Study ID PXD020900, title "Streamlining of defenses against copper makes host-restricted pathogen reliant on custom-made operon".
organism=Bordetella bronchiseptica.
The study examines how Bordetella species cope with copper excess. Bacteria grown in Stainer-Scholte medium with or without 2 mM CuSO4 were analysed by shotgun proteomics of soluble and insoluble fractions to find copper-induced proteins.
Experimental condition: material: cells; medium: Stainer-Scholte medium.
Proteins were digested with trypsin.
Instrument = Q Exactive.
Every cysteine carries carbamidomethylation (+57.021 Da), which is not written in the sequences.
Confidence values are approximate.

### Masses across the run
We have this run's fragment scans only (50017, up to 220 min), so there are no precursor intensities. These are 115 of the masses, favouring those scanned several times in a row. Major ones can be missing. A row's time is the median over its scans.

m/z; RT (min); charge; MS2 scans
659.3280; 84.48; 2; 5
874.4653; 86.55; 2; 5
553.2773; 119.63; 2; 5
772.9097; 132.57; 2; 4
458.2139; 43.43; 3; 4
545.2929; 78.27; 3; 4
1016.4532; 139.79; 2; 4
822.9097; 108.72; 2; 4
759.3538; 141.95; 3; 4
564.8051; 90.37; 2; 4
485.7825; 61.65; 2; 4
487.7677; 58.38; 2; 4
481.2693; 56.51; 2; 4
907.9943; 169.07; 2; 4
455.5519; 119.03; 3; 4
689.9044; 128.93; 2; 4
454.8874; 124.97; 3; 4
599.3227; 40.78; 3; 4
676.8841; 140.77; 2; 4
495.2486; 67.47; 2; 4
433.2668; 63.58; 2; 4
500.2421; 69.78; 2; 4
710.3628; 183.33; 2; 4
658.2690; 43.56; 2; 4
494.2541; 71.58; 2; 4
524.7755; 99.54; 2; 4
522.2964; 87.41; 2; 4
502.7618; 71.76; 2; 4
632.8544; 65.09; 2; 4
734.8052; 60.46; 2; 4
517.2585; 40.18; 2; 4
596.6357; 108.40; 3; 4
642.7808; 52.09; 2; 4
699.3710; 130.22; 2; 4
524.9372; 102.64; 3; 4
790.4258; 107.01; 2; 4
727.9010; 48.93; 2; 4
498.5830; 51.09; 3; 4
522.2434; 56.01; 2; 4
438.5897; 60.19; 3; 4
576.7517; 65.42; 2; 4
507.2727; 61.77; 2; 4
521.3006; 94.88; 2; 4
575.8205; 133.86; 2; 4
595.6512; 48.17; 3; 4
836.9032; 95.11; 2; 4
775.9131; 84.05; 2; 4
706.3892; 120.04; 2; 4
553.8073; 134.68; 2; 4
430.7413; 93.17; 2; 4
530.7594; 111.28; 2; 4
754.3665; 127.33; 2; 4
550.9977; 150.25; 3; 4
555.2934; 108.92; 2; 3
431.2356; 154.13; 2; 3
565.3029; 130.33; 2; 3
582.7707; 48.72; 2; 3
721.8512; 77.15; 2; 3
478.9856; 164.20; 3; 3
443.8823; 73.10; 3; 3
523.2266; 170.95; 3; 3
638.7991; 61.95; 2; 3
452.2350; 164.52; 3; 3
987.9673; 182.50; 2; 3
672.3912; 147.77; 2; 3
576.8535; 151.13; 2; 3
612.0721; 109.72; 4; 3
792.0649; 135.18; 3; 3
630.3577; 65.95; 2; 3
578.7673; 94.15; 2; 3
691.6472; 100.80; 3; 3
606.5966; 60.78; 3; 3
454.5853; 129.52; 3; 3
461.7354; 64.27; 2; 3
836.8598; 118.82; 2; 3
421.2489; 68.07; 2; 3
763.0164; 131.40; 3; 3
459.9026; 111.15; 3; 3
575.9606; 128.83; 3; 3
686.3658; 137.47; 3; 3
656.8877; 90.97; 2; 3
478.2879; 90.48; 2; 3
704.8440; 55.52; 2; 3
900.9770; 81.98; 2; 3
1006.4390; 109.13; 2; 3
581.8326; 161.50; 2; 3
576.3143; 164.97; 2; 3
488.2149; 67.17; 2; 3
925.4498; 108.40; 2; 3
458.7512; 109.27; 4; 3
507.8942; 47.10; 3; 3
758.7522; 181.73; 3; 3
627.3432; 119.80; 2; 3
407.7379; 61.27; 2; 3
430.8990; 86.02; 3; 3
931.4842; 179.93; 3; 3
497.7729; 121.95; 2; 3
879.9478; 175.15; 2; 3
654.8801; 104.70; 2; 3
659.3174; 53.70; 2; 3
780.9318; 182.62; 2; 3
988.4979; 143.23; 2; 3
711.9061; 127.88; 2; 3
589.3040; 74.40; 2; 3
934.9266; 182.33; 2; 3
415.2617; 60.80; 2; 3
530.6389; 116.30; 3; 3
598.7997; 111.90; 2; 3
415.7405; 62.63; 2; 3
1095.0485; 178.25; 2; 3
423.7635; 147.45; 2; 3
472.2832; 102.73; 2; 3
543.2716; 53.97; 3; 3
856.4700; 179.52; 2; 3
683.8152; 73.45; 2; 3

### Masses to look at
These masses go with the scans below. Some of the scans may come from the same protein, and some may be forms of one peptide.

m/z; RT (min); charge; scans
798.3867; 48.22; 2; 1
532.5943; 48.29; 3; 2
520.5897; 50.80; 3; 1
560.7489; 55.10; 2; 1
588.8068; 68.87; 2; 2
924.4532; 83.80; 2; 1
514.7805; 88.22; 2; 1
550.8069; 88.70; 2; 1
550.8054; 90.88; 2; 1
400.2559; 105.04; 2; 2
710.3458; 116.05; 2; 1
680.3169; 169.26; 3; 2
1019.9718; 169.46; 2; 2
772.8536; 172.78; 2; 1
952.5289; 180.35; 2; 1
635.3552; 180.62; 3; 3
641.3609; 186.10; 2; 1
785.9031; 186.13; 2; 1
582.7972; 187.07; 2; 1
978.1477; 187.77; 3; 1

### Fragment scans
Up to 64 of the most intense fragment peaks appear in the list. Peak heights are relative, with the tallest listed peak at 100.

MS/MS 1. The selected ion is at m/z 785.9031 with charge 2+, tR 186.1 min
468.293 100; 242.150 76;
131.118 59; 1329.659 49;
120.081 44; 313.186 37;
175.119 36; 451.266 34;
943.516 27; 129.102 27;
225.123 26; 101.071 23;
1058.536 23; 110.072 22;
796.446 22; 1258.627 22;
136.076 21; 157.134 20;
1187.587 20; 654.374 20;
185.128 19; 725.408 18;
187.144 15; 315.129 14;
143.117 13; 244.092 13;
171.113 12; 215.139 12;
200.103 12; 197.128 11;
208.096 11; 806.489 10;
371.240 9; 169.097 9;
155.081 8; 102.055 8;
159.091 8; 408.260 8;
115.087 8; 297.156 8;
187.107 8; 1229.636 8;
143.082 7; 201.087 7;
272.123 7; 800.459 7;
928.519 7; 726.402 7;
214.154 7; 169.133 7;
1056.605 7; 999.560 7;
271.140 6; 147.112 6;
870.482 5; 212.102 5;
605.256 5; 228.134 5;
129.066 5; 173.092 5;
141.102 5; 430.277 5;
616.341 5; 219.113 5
Assigned peaks: y1 +R 175.119 | y3 +PV 371.240 | y4 +P 468.293 | y5 +W 654.374 | y6 +A 725.408 | y7 +A 796.446 | y8 +F 943.516 | y9 +D 1058.536 | y10 +E 1187.587 | y11 +A 1258.627 | y12 +A 1329.659 | b2 +LQ 242.150 | b3 +A 313.186 | y4-NH3 451.266 | b2-NH3 225.123 | a2 214.154 | int. AA-CO 115.087 | int. AA 143.082 | int. PV-CO 169.133 | int. AE-CO 173.092 | int. PV 197.128 | int. QA 200.103 | int. AE 201.087 | int. FA 219.113 | int. QAA 271.140 | int. AAE 272.123 | immonium Q 101.071 | immonium E 102.055 | immonium F 120.081 | immonium W 159.091
Best hit: LQAAEDFAAWPPVR [0.99]
From: oligopeptidase A (L490_2331, A0ABR4RG06)

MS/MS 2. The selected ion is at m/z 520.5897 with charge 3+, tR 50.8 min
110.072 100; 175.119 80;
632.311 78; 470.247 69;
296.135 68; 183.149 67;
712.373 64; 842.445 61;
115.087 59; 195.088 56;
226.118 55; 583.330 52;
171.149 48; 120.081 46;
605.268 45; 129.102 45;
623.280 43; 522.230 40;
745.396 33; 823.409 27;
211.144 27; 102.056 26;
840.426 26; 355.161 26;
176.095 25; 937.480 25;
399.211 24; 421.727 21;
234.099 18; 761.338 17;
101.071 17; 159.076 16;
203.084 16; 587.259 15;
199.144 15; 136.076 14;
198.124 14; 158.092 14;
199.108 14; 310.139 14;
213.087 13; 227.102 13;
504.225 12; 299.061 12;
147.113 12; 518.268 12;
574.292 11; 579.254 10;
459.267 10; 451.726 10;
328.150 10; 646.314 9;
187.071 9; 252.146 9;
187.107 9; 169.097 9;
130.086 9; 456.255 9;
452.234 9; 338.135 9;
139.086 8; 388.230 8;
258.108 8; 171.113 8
Assigned peaks: y1 +R 175.119 | y3 +SH 399.211 | y4 +A 470.247 | y5 +L 583.330 | y6 +E 712.373 | y7 +Q 840.426 | y8 +P 937.480 | b2 +HG 195.088 | b3 +T 296.135 | b5 +PE 522.230 | b6 +T 623.280 | y1-NH3 158.092 | y4-H2O 452.234 | y7-NH3 823.409 | b5-H2O 504.225 | b6-H2O 605.268 | int. GT 159.076 | int. TP-CO 171.113 | int. PQ-CO 198.124 | int. TP 199.108 | int. PQ 226.118 | int. PE 227.102 | int. QE 258.108 | int. TPE-H2O 310.139 | int. TPE 328.150 | int. PQE 355.161 | immonium Q 101.071 | immonium E 102.056 | immonium H 110.072
Best hit: HGTPETPQELASHR [0.99]
From: LysR substrate-binding domain protein (L490_4046, A0ABR4RHY3)
Further peaks fit a co-eluting peptide: VVPLNSQQR (2+, m/z 520.80): b2 199.144 | y4 518.268 | y5 632.311 | y6 745.396 | y7 842.445

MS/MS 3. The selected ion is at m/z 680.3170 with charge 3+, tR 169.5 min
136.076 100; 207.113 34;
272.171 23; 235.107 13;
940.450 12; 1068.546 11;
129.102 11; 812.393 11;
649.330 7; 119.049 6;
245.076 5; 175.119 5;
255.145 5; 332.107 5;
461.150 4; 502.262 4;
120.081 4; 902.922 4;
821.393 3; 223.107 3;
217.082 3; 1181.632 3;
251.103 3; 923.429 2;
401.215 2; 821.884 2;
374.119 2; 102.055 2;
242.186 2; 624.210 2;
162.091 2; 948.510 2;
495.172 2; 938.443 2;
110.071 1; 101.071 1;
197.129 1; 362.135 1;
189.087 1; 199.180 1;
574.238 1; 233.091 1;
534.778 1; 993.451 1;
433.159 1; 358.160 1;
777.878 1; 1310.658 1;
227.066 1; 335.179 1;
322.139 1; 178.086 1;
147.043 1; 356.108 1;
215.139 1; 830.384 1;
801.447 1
Assigned peaks: y1 +R 175.119 | y2 +P 272.171 | y3 +E 401.215 | y4 +T 502.262 | y5 +F 649.330 | y6 +Y 812.393 | y7 +Q 940.450 | y8 +K 1068.546 | y8++ 534.778 | y9 +I 1181.632 | y12++ +EDE 777.878 | y13++ +S 821.393 | y14++ +Y 902.922 | y15++ +A 938.443 | b2 +YA 235.107 | y2-NH3 255.145 | y7-NH3 923.429 | a2 207.113 | int. SE-CO 189.087 | int. SE 217.082 | int. YS-CO 223.107 | int. ED-H2O 227.066 | int. YS-H2O 233.091 | int. IK 242.186 | int. ED 245.076 | int. YS 251.103 | int. AYS 322.139 | int. SED 332.107 | int. EDE-H2O 356.108 | int. DEI 358.160 | int. EDE 374.119 | int. SEDE 461.150 | int. YSED 495.172 | immonium Q 101.071 | immonium E 102.055 | immonium F 120.081 | immonium Y 136.076
Best hit: YAYSEDEIKQYFTEPR [0.99]
From: oligopeptidase A (L490_2331, A0ABR4RG06)

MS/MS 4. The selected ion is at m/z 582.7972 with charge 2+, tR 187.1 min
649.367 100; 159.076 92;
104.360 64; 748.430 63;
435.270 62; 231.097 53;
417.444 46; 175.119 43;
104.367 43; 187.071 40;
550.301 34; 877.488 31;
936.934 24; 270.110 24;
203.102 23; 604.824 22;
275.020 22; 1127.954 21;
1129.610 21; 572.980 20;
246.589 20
Assigned peaks: y1 +R 175.119 | y3 +FL 435.270 | y4 +D 550.301 | y5 +V 649.367 | y6 +V 748.430 | y7 +E 877.488 | b2 +DA 187.071 | b3-H2O 270.110 | a2 159.076 | int. TE-CO 203.102 | int. TE 231.097
Best hit: DATEVVDFLR [0.99]
From: oligopeptidase A (L490_2331, A0ABR4RG06)

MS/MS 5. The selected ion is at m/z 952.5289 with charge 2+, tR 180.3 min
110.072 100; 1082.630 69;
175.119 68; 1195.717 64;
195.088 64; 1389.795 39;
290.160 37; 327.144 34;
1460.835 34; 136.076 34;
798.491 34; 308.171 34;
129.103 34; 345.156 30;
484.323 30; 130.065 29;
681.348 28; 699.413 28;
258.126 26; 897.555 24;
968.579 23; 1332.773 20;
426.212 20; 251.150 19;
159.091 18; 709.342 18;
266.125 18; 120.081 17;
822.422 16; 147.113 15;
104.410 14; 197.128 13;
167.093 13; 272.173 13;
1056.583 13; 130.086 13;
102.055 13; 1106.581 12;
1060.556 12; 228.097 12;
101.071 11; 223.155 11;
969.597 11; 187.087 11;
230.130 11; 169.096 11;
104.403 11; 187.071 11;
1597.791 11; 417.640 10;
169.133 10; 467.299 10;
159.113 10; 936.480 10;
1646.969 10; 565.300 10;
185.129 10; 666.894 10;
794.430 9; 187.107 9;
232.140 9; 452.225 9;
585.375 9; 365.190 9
Assigned peaks: y1 +R 175.119 | y4 +PVL 484.323 | y5 +T 585.375 | y6 +N 699.413 | y7 +V 798.491 | y8 +V 897.555 | y9 +A 968.579 | y10 +N 1082.630 | y11 +L 1195.717 | y12 +H 1332.773 | y12++ 666.894 | y13 +G 1389.795 | y14 +A 1460.835 | b2 +AW 258.126 | b3 +S 345.156 | b7 709.342 | b8 +L 822.422 | b9 +N 936.480 | b11 +AV 1106.581 | y4-NH3 467.299 | b3-H2O 327.144 | b4-H2O 426.212 | a2 230.130 | a7 681.348 | a8 794.430 | int. SV-CO 159.113 | int. GH-CO 167.093 | int. SV-H2O 169.096 | int. PV-CO 169.133 | int. SV 187.107 | int. GH 195.088 | int. PV 197.128 | int. HL-CO 223.155 | int. HL 251.150 | int. AGH 266.125 | int. GHL 308.171 | immonium H 110.072 | immonium W 159.091
Best hit: AWSVAGHLNAVVNTPVLR [0.99]
From: oligopeptidase A (L490_2331, A0ABR4RG06)

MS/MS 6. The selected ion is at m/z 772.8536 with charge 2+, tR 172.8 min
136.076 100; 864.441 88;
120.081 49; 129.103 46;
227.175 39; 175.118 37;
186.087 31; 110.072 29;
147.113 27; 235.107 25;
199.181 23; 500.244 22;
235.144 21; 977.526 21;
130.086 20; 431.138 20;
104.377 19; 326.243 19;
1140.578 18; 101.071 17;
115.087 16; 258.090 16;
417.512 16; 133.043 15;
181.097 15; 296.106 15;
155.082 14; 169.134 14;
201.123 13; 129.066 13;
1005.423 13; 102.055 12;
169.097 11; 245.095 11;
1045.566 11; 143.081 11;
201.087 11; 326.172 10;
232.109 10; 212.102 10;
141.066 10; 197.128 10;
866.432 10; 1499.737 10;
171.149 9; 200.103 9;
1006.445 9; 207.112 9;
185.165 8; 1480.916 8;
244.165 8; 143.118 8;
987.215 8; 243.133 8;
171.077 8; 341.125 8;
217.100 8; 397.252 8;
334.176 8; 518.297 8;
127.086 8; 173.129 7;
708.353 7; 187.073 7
Assigned peaks: y1 +R 175.118 | y7 864.441 | y8 +L 977.526 | y9 +Y 1140.578 | b2 +M[Oxidation]P 245.095 | b2-CH4SO 181.097 | b3-CH4SO 341.125 | a2 217.100 | immonium Q 101.071 | immonium C(cam) 133.043 | immonium Y 136.076
Best hit: M[Oxidation]PCYLPVMQYAR [0.65]; alternatively something else [0.35]
From: oligopeptidase A (L490_2331, A0ABR4RG06), if the peptide is right

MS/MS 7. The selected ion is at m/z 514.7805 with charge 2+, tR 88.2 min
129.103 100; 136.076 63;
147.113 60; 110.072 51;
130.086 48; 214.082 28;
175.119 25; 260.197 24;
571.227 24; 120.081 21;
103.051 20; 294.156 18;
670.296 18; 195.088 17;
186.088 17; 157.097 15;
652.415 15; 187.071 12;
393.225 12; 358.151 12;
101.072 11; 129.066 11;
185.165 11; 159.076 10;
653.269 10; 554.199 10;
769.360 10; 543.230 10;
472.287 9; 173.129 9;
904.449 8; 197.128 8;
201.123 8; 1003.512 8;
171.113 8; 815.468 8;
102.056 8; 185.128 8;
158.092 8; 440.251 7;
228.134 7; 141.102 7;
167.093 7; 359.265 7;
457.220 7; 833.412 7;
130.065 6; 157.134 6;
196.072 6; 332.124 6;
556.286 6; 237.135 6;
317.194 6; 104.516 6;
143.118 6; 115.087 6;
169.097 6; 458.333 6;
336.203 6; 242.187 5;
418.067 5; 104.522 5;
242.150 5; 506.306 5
Assigned peaks: none made
Best hit: unassigned
Several fragments fit a peptide of similar m/z: VGALTVVAGSKDEAAR (3+, m/z 515.29): b2 157.097 | y1 175.119 | b3 228.134 | y3 317.194 | y8 833.412 | y9 904.449 | y10 1003.512

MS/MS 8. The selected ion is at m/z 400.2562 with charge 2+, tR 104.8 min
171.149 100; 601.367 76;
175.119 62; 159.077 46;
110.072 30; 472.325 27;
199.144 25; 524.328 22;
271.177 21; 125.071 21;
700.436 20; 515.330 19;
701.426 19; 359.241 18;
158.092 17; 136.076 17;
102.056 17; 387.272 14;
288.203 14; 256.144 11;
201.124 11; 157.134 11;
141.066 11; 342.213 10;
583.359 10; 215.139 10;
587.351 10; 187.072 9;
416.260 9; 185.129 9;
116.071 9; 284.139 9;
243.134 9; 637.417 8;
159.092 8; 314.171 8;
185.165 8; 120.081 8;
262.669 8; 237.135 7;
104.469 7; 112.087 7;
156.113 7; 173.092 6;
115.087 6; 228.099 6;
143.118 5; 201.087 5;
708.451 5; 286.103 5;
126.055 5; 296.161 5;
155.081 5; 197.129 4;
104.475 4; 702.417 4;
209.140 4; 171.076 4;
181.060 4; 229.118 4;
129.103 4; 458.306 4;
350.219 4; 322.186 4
Assigned peaks: y1 +R 175.119 | y2 +L 288.203 | y3 +A 359.241 | y4 +L 472.325 | y5 +E 601.367 | y6 +V 700.436 | b2 +VV 199.144 | y1-NH3 158.092 | y2-NH3 271.177 | y3-NH3 342.213 | y5-H2O 583.359 | a2 171.149 | int. LA-CO 157.134 | int. LA 185.129 | int. VE-CO 201.124 | int. EL-CO 215.139 | int. VE 229.118 | int. EL 243.134 | int. ELA-H2O 296.161 | int. ELA 314.171 | immonium E 102.056 | immonium R-NH3 112.087
Best hit: VVELALR [0.98]
From: oligopeptidase A (L490_2331, A0ABR4RG06)

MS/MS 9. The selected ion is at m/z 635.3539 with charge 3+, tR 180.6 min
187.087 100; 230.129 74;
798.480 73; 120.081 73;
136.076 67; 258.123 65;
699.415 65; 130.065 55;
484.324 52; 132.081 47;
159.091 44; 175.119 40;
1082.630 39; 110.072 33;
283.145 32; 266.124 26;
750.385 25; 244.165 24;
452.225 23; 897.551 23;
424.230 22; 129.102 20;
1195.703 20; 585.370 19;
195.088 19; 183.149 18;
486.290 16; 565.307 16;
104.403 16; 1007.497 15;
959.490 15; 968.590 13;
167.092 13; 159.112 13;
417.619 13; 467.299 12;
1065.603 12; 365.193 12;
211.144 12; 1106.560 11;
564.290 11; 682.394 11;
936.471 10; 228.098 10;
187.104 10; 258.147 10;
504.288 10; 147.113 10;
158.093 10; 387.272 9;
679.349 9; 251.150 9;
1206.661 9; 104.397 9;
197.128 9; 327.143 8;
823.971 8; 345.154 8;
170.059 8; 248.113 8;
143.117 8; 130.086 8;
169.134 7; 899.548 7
The same neutral mass as scan 5, at another charge and at about the same time. Shared peaks include scan 5's y4, y5, y6, y7, y8, y9, y10 and y11.
Assigned peaks: y1 +R 175.119 | y3 +VL 387.272 | y4 +P 484.324 | y5 +T 585.370 | y6 +N 699.415 | y7 +V 798.480 | y8 +V 897.551 | y9 +A 968.590 | y10 +N 1082.630 | y11 +L 1195.703 | y16++ 823.971 | b2 +AW 258.123 | b3 +S 345.154 | b9 936.471 | b10 +A 1007.497 | b11 +V 1106.560 | y1-NH3 158.093 | y4-NH3 467.299 | y6-NH3 682.394 | y10-NH3 1065.603 | b3-H2O 327.143 | b15-H2O++ 750.385 | a2 230.129 | int. GH-CO 167.092 | int. PV-CO 169.134 | int. GH 195.088 | int. PV 197.128 | int. HL 251.150 | int. SVA 258.147 | int. AGH 266.124 | int. HLN 365.193 | immonium H 110.072 | immonium W 159.091
Best hit: AWSVAGHLNAVVNTPVLR [0.99]
From: oligopeptidase A (L490_2331, A0ABR4RG06)

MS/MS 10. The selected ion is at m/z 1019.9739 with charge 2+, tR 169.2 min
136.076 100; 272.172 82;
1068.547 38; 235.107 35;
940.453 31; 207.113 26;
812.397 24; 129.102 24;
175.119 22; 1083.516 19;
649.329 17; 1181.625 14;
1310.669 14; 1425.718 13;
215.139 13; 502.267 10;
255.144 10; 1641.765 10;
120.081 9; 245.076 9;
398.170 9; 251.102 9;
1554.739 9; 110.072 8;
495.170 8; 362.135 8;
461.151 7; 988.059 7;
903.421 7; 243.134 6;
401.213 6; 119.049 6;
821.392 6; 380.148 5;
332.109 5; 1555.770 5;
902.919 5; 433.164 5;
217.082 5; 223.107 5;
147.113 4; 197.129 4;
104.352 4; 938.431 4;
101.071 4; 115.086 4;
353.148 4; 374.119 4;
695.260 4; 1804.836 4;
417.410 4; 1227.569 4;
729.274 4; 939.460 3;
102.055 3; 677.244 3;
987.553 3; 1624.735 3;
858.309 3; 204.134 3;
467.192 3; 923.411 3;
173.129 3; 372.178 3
The same neutral mass as scan 3, at another charge and at about the same time. The peaks in common include that scan's y5, y6, y7, y8, y9, y13++, y14++ and y15++.
Assigned peaks: y1 +R 175.119 | y2 +P 272.172 | y3 +E 401.213 | y4 +T 502.267 | y5 +F 649.329 | y6 +Y 812.397 | y7 +Q 940.453 | y8 +K 1068.547 | y9 +I 1181.625 | y10 +E 1310.669 | y12 +ED 1554.739 | y13 +S 1641.765 | y13++ 821.392 | y14 +Y 1804.836 | y14++ 902.919 | y15++ +A 938.431 | b2 +YA 235.107 | b3 +Y 398.170 | b6 +SED 729.274 | b7 +E 858.309 | y2-NH3 255.144 | y13-NH3 1624.735 | b4-H2O 467.192 | a2 207.113 | int. EI-CO 215.139 | int. SE 217.082 | int. YS-CO 223.107 | int. EI 243.134 | int. ED 245.076 | int. YS 251.102 | int. SED 332.109 | int. YSE-H2O 362.135 | int. EDE 374.119 | int. YSE 380.148 | int. SEDE 461.151 | int. YSED 495.170 | immonium Q 101.071 | immonium E 102.055 | immonium F 120.081 | immonium Y 136.076 | y14++ isotope 903.421
Best hit: YAYSEDEIKQYFTEPR [0.99]
From: oligopeptidase A (L490_2331, A0ABR4RG06)

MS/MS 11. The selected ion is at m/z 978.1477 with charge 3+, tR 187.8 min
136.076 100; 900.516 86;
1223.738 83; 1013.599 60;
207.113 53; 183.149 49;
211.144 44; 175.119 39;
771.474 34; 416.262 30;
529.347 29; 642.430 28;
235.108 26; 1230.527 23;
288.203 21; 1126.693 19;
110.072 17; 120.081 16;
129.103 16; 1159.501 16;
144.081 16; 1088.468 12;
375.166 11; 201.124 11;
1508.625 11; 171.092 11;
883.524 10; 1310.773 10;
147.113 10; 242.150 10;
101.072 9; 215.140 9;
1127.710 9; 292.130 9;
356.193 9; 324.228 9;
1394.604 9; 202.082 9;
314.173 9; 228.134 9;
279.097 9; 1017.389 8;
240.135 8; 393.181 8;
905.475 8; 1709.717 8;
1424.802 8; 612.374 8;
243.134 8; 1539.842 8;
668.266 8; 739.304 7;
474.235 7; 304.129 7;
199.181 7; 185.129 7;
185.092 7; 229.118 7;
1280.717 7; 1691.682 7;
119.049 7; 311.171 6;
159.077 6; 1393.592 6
Assigned peaks: y1 +R 175.119 | y2 +L 288.203 | y3 +Q 416.262 | y4 +L 529.347 | y5 +L 642.430 | y6 +E 771.474 | y7 +E 900.516 | y8 +I 1013.599 | y9 +L 1126.693 | y10 +P 1223.738 | y10++ 612.374 | y11 +S 1310.773 | y12 +N 1424.802 | y13 +D 1539.842 | b2 +AY 235.108 | b3 +G 292.130 | b4 +T 393.181 | b11 1088.468 | b12 +A 1159.501 | b13 +A 1230.527 | b14 +Y 1393.592 | b15 +D 1508.625 | b17 +NS 1709.717 | b4-H2O 375.166 | b5-H2O 474.235 | b17-H2O 1691.682 | a2 207.113 | int. GT 159.077 | int. PL-CO 183.149 | int. SP 185.092 | int. TV 201.124 | int. NS 202.082 | int. PL 211.144 | int. IE-CO 215.140 | int. LQ 242.150 | int. IE 243.134 | int. YD 279.097 | int. PLI 324.228 | immonium Q 101.072 | immonium H 110.072 | immonium Y 136.076 | b14 isotope 1394.604
Best hit: AYGTVASEHGDAAYDNSPLIEELLQLR [0.99]
From: oligopeptidase A (L490_2331, A0ABR4RG06)

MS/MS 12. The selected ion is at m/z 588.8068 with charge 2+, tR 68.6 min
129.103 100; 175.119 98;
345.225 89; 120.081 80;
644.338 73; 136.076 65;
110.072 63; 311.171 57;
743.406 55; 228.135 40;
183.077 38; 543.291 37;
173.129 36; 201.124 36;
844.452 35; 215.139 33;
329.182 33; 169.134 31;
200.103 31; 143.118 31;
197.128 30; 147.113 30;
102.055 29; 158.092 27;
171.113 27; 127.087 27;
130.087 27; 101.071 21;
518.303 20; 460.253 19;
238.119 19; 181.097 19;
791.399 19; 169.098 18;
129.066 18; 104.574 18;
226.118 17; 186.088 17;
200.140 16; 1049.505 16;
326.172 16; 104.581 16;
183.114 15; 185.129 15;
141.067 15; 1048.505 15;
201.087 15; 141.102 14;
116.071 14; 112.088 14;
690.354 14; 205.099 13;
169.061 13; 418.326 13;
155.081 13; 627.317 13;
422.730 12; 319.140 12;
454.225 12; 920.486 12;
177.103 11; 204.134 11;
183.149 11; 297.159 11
Assigned peaks: none made
Best hit: no confident match

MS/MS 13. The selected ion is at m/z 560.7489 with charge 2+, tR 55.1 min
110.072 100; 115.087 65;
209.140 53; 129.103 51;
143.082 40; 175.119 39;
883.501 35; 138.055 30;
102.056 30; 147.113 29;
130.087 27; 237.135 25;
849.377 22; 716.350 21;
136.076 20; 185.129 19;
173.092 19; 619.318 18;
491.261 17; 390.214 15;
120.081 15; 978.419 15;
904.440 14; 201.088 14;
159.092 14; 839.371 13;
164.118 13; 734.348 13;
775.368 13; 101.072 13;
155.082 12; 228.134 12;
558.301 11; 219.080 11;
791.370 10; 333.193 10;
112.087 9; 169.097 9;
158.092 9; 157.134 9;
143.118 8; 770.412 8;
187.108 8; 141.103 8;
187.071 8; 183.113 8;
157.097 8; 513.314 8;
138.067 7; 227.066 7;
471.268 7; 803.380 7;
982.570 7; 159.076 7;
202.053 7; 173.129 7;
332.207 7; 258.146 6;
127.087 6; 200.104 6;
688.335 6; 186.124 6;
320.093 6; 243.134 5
Assigned peaks: y1 +K 147.113 | y2 +W 333.193 | y3 +G 390.214 | y4 +T 491.261 | y6 +GA 619.318 | y7 +D 734.348 | y8 +D 849.377 | y9 +E 978.419 | b2 +AA 143.082 | y1-H2O 129.103 | y1-NH3 130.087 | a2 115.087 | immonium E 102.056 | immonium W 159.092
Best hit: AAEDDGATGWK [0.99]
From: oligopeptidase A (L490_2331, A0ABR4RG06)
Further peaks fit a co-eluting peptide: HVLEQPAVAR (2+, m/z 560.32): y1 175.119 | b2 237.135 | y5 513.314 | y7 770.412 | y8 883.501 | y9 982.570

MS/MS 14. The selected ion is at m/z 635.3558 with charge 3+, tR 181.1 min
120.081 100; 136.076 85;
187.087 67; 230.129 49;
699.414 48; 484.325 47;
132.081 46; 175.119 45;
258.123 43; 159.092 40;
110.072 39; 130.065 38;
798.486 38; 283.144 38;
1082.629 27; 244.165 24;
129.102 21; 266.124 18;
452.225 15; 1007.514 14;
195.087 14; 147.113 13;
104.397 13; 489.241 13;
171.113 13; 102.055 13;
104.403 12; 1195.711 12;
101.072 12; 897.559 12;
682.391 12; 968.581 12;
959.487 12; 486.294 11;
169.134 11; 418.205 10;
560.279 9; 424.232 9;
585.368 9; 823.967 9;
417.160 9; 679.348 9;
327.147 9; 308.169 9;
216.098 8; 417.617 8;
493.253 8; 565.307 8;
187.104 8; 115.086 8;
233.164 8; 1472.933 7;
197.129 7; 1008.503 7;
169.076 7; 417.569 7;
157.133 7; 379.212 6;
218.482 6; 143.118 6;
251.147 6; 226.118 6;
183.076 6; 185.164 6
The same neutral mass as scan 5, at another charge. The peaks in common include that scan's y4, y5, y6, y7, y8, y9, y10 and y11.
Assigned peaks: y1 +R 175.119 | y4 +PVL 484.325 | y5 +T 585.368 | y6 +N 699.414 | y7 +V 798.486 | y8 +V 897.559 | y9 +A 968.581 | y10 +N 1082.629 | y11 +L 1195.711 | y16++ 823.967 | b2 +AW 258.123 | b10 1007.514 | y6-NH3 682.391 | b3-H2O 327.147 | a2 230.129 | int. AGH 266.124 | int. GHL 308.169 | immonium H 110.072 | immonium W 159.092
Best hit: AWSVAGHLNAVVNTPVLR [0.99]
From: oligopeptidase A (L490_2331, A0ABR4RG06)

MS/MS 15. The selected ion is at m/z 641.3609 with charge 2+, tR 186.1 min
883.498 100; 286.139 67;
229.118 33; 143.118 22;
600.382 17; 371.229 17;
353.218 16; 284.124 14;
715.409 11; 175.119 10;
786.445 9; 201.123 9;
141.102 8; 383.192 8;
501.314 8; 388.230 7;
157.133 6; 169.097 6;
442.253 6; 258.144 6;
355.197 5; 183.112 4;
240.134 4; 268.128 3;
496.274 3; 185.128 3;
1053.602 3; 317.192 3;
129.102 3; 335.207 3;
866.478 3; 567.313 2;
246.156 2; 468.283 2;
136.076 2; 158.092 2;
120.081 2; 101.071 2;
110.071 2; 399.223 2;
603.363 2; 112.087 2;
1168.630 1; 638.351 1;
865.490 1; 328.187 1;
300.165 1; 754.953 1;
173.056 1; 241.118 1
Assigned peaks: y1 +R 175.119 | y2 +A 246.156 | y3 +A 317.192 | y4 +A 388.230 | y5 +L 501.314 | y6 +V 600.382 | y7 +D 715.409 | y8 +A 786.445 | y9 +P 883.498 | y9++ 442.253 | y11 +GI 1053.602 | y12 +D 1168.630 | b2 +LD 229.118 | b3 +G 286.139 | b4 +I 399.223 | b5 +P 496.274 | b6 +A 567.313 | y1-NH3 158.092 | y3-NH3 300.165 | y9-H2O 865.490 | y9-NH3 866.478 | b3-H2O 268.128 | a2 201.123 | a3 258.144 | a4 371.229 | a5 468.283 | int. PA-CO 141.102 | int. LA-CO 157.133 | int. PA 169.097 | int. DG 173.056 | int. LA 185.128 | int. PAD 284.124 | int. DVL 328.187 | int. DGIP 383.192 | immonium R-NH3 112.087
Best hit: LDGIPADVLAAAR [0.99]
From: oligopeptidase A (L490_2331, A0ABR4RG06)

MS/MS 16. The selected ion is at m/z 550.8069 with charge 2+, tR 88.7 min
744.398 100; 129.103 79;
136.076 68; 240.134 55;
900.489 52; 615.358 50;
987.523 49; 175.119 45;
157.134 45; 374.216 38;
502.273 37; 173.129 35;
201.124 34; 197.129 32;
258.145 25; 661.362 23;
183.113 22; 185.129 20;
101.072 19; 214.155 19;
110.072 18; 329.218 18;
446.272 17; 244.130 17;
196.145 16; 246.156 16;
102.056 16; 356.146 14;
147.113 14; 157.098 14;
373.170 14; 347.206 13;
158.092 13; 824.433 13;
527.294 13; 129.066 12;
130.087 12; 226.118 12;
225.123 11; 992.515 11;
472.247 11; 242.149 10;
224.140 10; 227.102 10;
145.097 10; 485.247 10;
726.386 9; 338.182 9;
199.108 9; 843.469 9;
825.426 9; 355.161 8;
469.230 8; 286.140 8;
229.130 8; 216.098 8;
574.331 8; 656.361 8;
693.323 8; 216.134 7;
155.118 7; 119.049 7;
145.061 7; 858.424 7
Assigned peaks: y1 +R 175.119 | y2 +A 246.156 | y4 +GA 374.216 | y5 +Q 502.273 | y6 +L 615.358 | y7 +E 744.398 | y8 +V 843.469 | y9 +G 900.489 | y10 +S 987.523 | b2 +LS 201.124 | b3 +G 258.145 | y1-NH3 158.092 | y2-NH3 229.130 | y5-NH3 485.247 | y7-H2O 726.386 | b2-H2O 183.113 | b3-H2O 240.134 | a2 173.129 | int. GA 129.066 | int. GV-CO 129.103 | int. SG 145.061 | int. GV 157.098 | int. LQ-CO 214.155 | int. SGV-H2O 226.118 | int. LQ 242.149 | int. SGV 244.130 | int. GVE 286.140 | int. SGVE 373.170 | immonium Q 101.072 | immonium E 102.056
Best hit: LSGVELQGAAR [0.99]
From: oligopeptidase A (L490_2331, A0ABR4RG06)
Further peaks fit a co-eluting peptide: ALVEKDPAYSQVTAR (3+, m/z 549.96): b2 185.129 | y3 347.206 | y4 446.272 | y5 574.331 | b6 656.361 | y6 661.362 | y9 992.515

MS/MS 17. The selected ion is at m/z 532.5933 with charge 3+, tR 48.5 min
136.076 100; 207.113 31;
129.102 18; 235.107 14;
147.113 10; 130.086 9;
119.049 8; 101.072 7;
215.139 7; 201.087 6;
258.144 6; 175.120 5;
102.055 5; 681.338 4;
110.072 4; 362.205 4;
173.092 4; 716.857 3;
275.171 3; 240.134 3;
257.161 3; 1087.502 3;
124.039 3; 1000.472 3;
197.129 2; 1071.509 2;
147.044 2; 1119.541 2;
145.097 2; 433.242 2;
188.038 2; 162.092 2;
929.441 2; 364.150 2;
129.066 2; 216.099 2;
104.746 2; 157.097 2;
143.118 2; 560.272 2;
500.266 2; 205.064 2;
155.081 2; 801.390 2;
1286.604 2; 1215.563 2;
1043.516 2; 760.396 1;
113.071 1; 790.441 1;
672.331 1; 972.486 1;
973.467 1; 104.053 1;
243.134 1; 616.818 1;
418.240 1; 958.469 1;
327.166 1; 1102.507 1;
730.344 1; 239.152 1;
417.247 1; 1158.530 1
Assigned peaks: y1 +K 147.113 | y2 +Q 275.171 | y3 +S 362.205 | y4 +A 433.242 | y10 1119.541 | y10++ 560.272 | y11++ +I 616.818 | y12++ +E 681.338 | y13++ +A 716.857 | b2 +YA 235.107 | b3 +E 364.150 | y1-H2O 129.102 | y1-NH3 130.086 | y2-H2O 257.161 | y2-NH3 258.144 | y3-NH3++ 173.092 | y10-NH3 1102.507 | y12-H2O++ 672.331 | a2 207.113 | int. AE 201.087 | int. EI-CO 215.139 | int. SQ 216.099 | int. EI 243.134 | immonium Q 101.072 | immonium E 102.055 | immonium Y 136.076
Best hit: YAEISDREAQASQK [0.99]
From: oligopeptidase A (L490_2331, A0ABR4RG06)

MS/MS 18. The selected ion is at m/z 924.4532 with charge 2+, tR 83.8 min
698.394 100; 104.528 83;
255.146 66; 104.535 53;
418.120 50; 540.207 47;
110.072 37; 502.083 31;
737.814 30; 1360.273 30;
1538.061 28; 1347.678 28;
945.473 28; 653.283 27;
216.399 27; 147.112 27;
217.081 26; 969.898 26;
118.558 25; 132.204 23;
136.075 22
Assigned peaks: none made
Best hit: unknown

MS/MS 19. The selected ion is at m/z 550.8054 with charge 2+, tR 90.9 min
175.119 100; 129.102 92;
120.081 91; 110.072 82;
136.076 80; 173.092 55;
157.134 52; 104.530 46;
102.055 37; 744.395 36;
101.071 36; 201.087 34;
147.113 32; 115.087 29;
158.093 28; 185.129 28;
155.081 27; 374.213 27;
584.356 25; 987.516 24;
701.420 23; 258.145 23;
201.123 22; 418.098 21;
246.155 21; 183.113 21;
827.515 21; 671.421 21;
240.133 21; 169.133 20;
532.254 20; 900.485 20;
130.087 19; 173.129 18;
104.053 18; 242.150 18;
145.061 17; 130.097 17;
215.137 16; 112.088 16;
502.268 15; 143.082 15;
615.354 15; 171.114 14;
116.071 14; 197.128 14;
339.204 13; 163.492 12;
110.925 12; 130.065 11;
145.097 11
Same precursor as scan 16, but 2 min later. The peaks in common include scan 16's y1, y2, y4, y5, y6, y7, y9 and y10.
Assigned peaks: y1 +R 175.119 | y2 +A 246.155 | y4 +GA 374.213 | y5 +Q 502.268 | y6 +L 615.354 | y7 +E 744.395 | y9 +GV 900.485 | y10 +S 987.516 | b2 +LS 201.123 | b3 +G 258.145 | y1-NH3 158.093 | b2-H2O 183.113 | b3-H2O 240.133 | b4-H2O 339.204 | a2 173.129 | immonium Q 101.071 | immonium E 102.055 | immonium R-NH3 112.088
Best hit: LSGVELQGAAR [0.99]
From: oligopeptidase A (L490_2331, A0ABR4RG06)

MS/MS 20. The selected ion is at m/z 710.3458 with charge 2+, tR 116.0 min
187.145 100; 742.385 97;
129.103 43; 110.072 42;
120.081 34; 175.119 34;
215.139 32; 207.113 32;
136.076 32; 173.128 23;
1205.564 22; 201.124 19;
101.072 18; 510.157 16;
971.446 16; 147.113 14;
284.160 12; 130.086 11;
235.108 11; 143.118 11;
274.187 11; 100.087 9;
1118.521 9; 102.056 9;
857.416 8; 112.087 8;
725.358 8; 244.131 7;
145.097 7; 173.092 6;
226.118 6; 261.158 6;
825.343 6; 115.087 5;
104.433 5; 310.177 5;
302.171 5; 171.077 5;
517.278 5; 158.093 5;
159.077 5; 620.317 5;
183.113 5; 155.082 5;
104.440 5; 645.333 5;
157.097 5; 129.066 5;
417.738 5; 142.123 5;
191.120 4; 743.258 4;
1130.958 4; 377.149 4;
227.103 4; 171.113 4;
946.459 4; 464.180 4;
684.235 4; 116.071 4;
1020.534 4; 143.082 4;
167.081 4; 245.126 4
Assigned peaks: y1 +R 175.119 | y2 +V 274.187 | y4 +NE 517.278 | y5 +Q 645.333 | y6 +P 742.385 | y7 +D 857.416 | y8 +N 971.446 | y9 +F 1118.521 | y10 +S 1205.564 | b2 +TL 215.139 | b3 +S 302.171 | y1-NH3 158.093 | y6-NH3 725.358 | b3-H2O 284.160 | a2 187.145 | int. LS-CO 173.128 | int. LS-H2O 183.113 | int. LS 201.124 | int. SF-CO 207.113 | int. PQ 226.118 | int. SF 235.108 | int. FND 377.149 | int. SFND 464.180 | immonium Q 101.072 | immonium E 102.056 | immonium R-NH3 112.087 | immonium F 120.081
Best hit: TLSFNDPQNEVR [0.99]
From: LysR substrate-binding domain protein (L490_4046, A0ABR4RHY3)

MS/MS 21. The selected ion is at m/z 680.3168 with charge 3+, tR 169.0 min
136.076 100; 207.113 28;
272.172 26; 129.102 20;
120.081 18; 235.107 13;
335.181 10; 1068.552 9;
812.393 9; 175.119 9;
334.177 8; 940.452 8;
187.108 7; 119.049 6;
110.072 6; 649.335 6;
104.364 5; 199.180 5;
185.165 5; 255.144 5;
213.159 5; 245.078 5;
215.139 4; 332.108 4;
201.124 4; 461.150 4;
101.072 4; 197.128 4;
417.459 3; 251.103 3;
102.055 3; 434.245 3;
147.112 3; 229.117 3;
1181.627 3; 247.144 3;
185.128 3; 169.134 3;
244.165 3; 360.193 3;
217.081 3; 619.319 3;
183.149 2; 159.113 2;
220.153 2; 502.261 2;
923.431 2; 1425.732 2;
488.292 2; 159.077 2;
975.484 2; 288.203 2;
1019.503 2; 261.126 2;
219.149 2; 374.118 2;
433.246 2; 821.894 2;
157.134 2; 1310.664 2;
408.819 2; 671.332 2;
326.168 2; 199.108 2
The same precursor as scan 3. Recurring here: that scan's y1, y2, y4, y5, y6, y7, y8 and y9.
Assigned peaks: y1 +R 175.119 | y2 +P 272.172 | y4 +TE 502.261 | y5 +F 649.335 | y6 +Y 812.393 | y7 +Q 940.452 | y8 +K 1068.552 | y9 +I 1181.627 | y10 +E 1310.664 | b2 +YA 235.107 | y2-NH3 255.144 | y7-NH3 923.431 | a2 207.113 | int. SE 217.081 | int. ED 245.078 | int. YS 251.103 | int. SED 332.108 | int. EDE 374.118 | int. SEDE 461.150 | immonium Q 101.072 | immonium E 102.055 | immonium F 120.081 | immonium Y 136.076
Best hit: YAYSEDEIKQYFTEPR [0.99]
From: oligopeptidase A (L490_2331, A0ABR4RG06)

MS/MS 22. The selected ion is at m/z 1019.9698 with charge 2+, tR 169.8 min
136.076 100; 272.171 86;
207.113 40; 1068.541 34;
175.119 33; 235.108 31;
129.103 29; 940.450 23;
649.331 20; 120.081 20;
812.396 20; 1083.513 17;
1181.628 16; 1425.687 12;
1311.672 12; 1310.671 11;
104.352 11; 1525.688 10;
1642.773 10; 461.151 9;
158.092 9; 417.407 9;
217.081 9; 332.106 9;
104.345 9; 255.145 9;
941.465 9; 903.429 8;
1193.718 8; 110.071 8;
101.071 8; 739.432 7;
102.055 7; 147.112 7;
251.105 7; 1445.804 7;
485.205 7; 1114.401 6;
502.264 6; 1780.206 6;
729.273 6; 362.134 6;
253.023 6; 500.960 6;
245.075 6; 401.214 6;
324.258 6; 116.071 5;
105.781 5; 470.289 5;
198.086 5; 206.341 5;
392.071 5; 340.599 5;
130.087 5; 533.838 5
Same neutral mass as scan 21, in a different charge state. Shared peaks include scan 21's y2, y4, y5, y6, y7, y8, y9 and y10.
Assigned peaks: y1 +R 175.119 | y2 +P 272.171 | y3 +E 401.214 | y4 +T 502.264 | y5 +F 649.331 | y6 +Y 812.396 | y7 +Q 940.450 | y8 +K 1068.541 | y9 +I 1181.628 | y10 +E 1310.671 | y11 +D 1425.687 | b2 +YA 235.108 | b4 +YS 485.205 | b6 +ED 729.273 | y1-NH3 158.092 | y2-NH3 255.145 | a2 207.113 | int. SE 217.081 | int. ED 245.075 | int. YS 251.105 | int. SED 332.106 | int. SEDE 461.151 | immonium Q 101.071 | immonium E 102.055 | immonium F 120.081 | immonium Y 136.076 | y10 isotope 1311.672
Best hit: YAYSEDEIKQYFTEPR [0.99]
From: oligopeptidase A (L490_2331, A0ABR4RG06)

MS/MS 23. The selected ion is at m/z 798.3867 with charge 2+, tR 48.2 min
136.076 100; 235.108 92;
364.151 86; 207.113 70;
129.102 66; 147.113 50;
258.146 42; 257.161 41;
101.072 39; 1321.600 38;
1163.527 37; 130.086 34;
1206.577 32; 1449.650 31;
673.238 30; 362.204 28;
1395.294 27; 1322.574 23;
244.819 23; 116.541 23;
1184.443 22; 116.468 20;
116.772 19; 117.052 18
The same neutral mass as scan 17, in a different charge state and at about the same time. The peaks in common include that scan's b2, b3, y1 and y3.
Assigned peaks: y1 +K 147.113 | y3 +SQ 362.204 | b2 +YA 235.108 | b3 +E 364.151 | b10 1163.527 | b12 +AS 1321.600 | b13 +Q 1449.650 | y1-H2O 129.102 | y1-NH3 130.086 | y2-H2O 257.161 | y2-NH3 258.146 | a2 207.113 | immonium Q 101.072 | immonium Y 136.076
Best hit: YAEISDREAQASQK [0.90]
From: oligopeptidase A (L490_2331, A0ABR4RG06)

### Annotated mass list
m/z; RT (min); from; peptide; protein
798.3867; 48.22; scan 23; YAEISDREAQASQK; oligopeptidase A (A0ABR4RG06)
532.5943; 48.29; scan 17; YAEISDREAQASQK; oligopeptidase A (A0ABR4RG06)
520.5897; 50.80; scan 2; HGTPETPQELASHR; LysR substrate-binding domain protein (A0ABR4RHY3)
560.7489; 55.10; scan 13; AAEDDGATGWK; oligopeptidase A (A0ABR4RG06)
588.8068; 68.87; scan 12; no label; -
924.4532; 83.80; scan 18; no label; -
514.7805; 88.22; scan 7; no label; -
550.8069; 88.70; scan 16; LSGVELQGAAR; oligopeptidase A (A0ABR4RG06)
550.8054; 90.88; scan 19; LSGVELQGAAR; oligopeptidase A (A0ABR4RG06)
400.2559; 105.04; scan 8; VVELALR; oligopeptidase A (A0ABR4RG06)
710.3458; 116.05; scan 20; TLSFNDPQNEVR; LysR substrate-binding domain protein (A0ABR4RHY3)
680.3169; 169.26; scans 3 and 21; YAYSEDEIKQYFTEPR; oligopeptidase A (A0ABR4RG06)
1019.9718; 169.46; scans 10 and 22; YAYSEDEIKQYFTEPR; oligopeptidase A (A0ABR4RG06)
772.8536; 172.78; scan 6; M[Oxidation]PCYLPVMQYAR (uncertain); oligopeptidase A (A0ABR4RG06), if the peptide is right
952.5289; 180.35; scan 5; AWSVAGHLNAVVNTPVLR; oligopeptidase A (A0ABR4RG06)
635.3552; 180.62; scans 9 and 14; AWSVAGHLNAVVNTPVLR; oligopeptidase A (A0ABR4RG06)
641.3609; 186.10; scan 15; LDGIPADVLAAAR; oligopeptidase A (A0ABR4RG06)
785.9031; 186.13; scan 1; LQAAEDFAAWPPVR; oligopeptidase A (A0ABR4RG06)
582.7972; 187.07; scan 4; DATEVVDFLR; oligopeptidase A (A0ABR4RG06)
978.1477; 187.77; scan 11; AYGTVASEHGDAAYDNSPLIEELLQLR; oligopeptidase A (A0ABR4RG06)

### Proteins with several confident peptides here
- Scans 1, 3, 4, 5, 8, 9, 10, 11, 13, 14, 15, 16, 17, 19, 21, 22 and 23: 10 peptides of oligopeptidase A (L490_2331, A0ABR4RG06). These scans cover residues 68-85, 115-128, 131-137, 141-151, 154-167, 189-201, 203-213, 240-266, 290-299 and 346-361 of its 686 residues. Scan 6 may belong here too.
- Scans 2 and 20: 2 peptides of LysR substrate-binding domain protein (L490_4046, A0ABR4RHY3). These scans cover residues 177-202 of its 307 residues.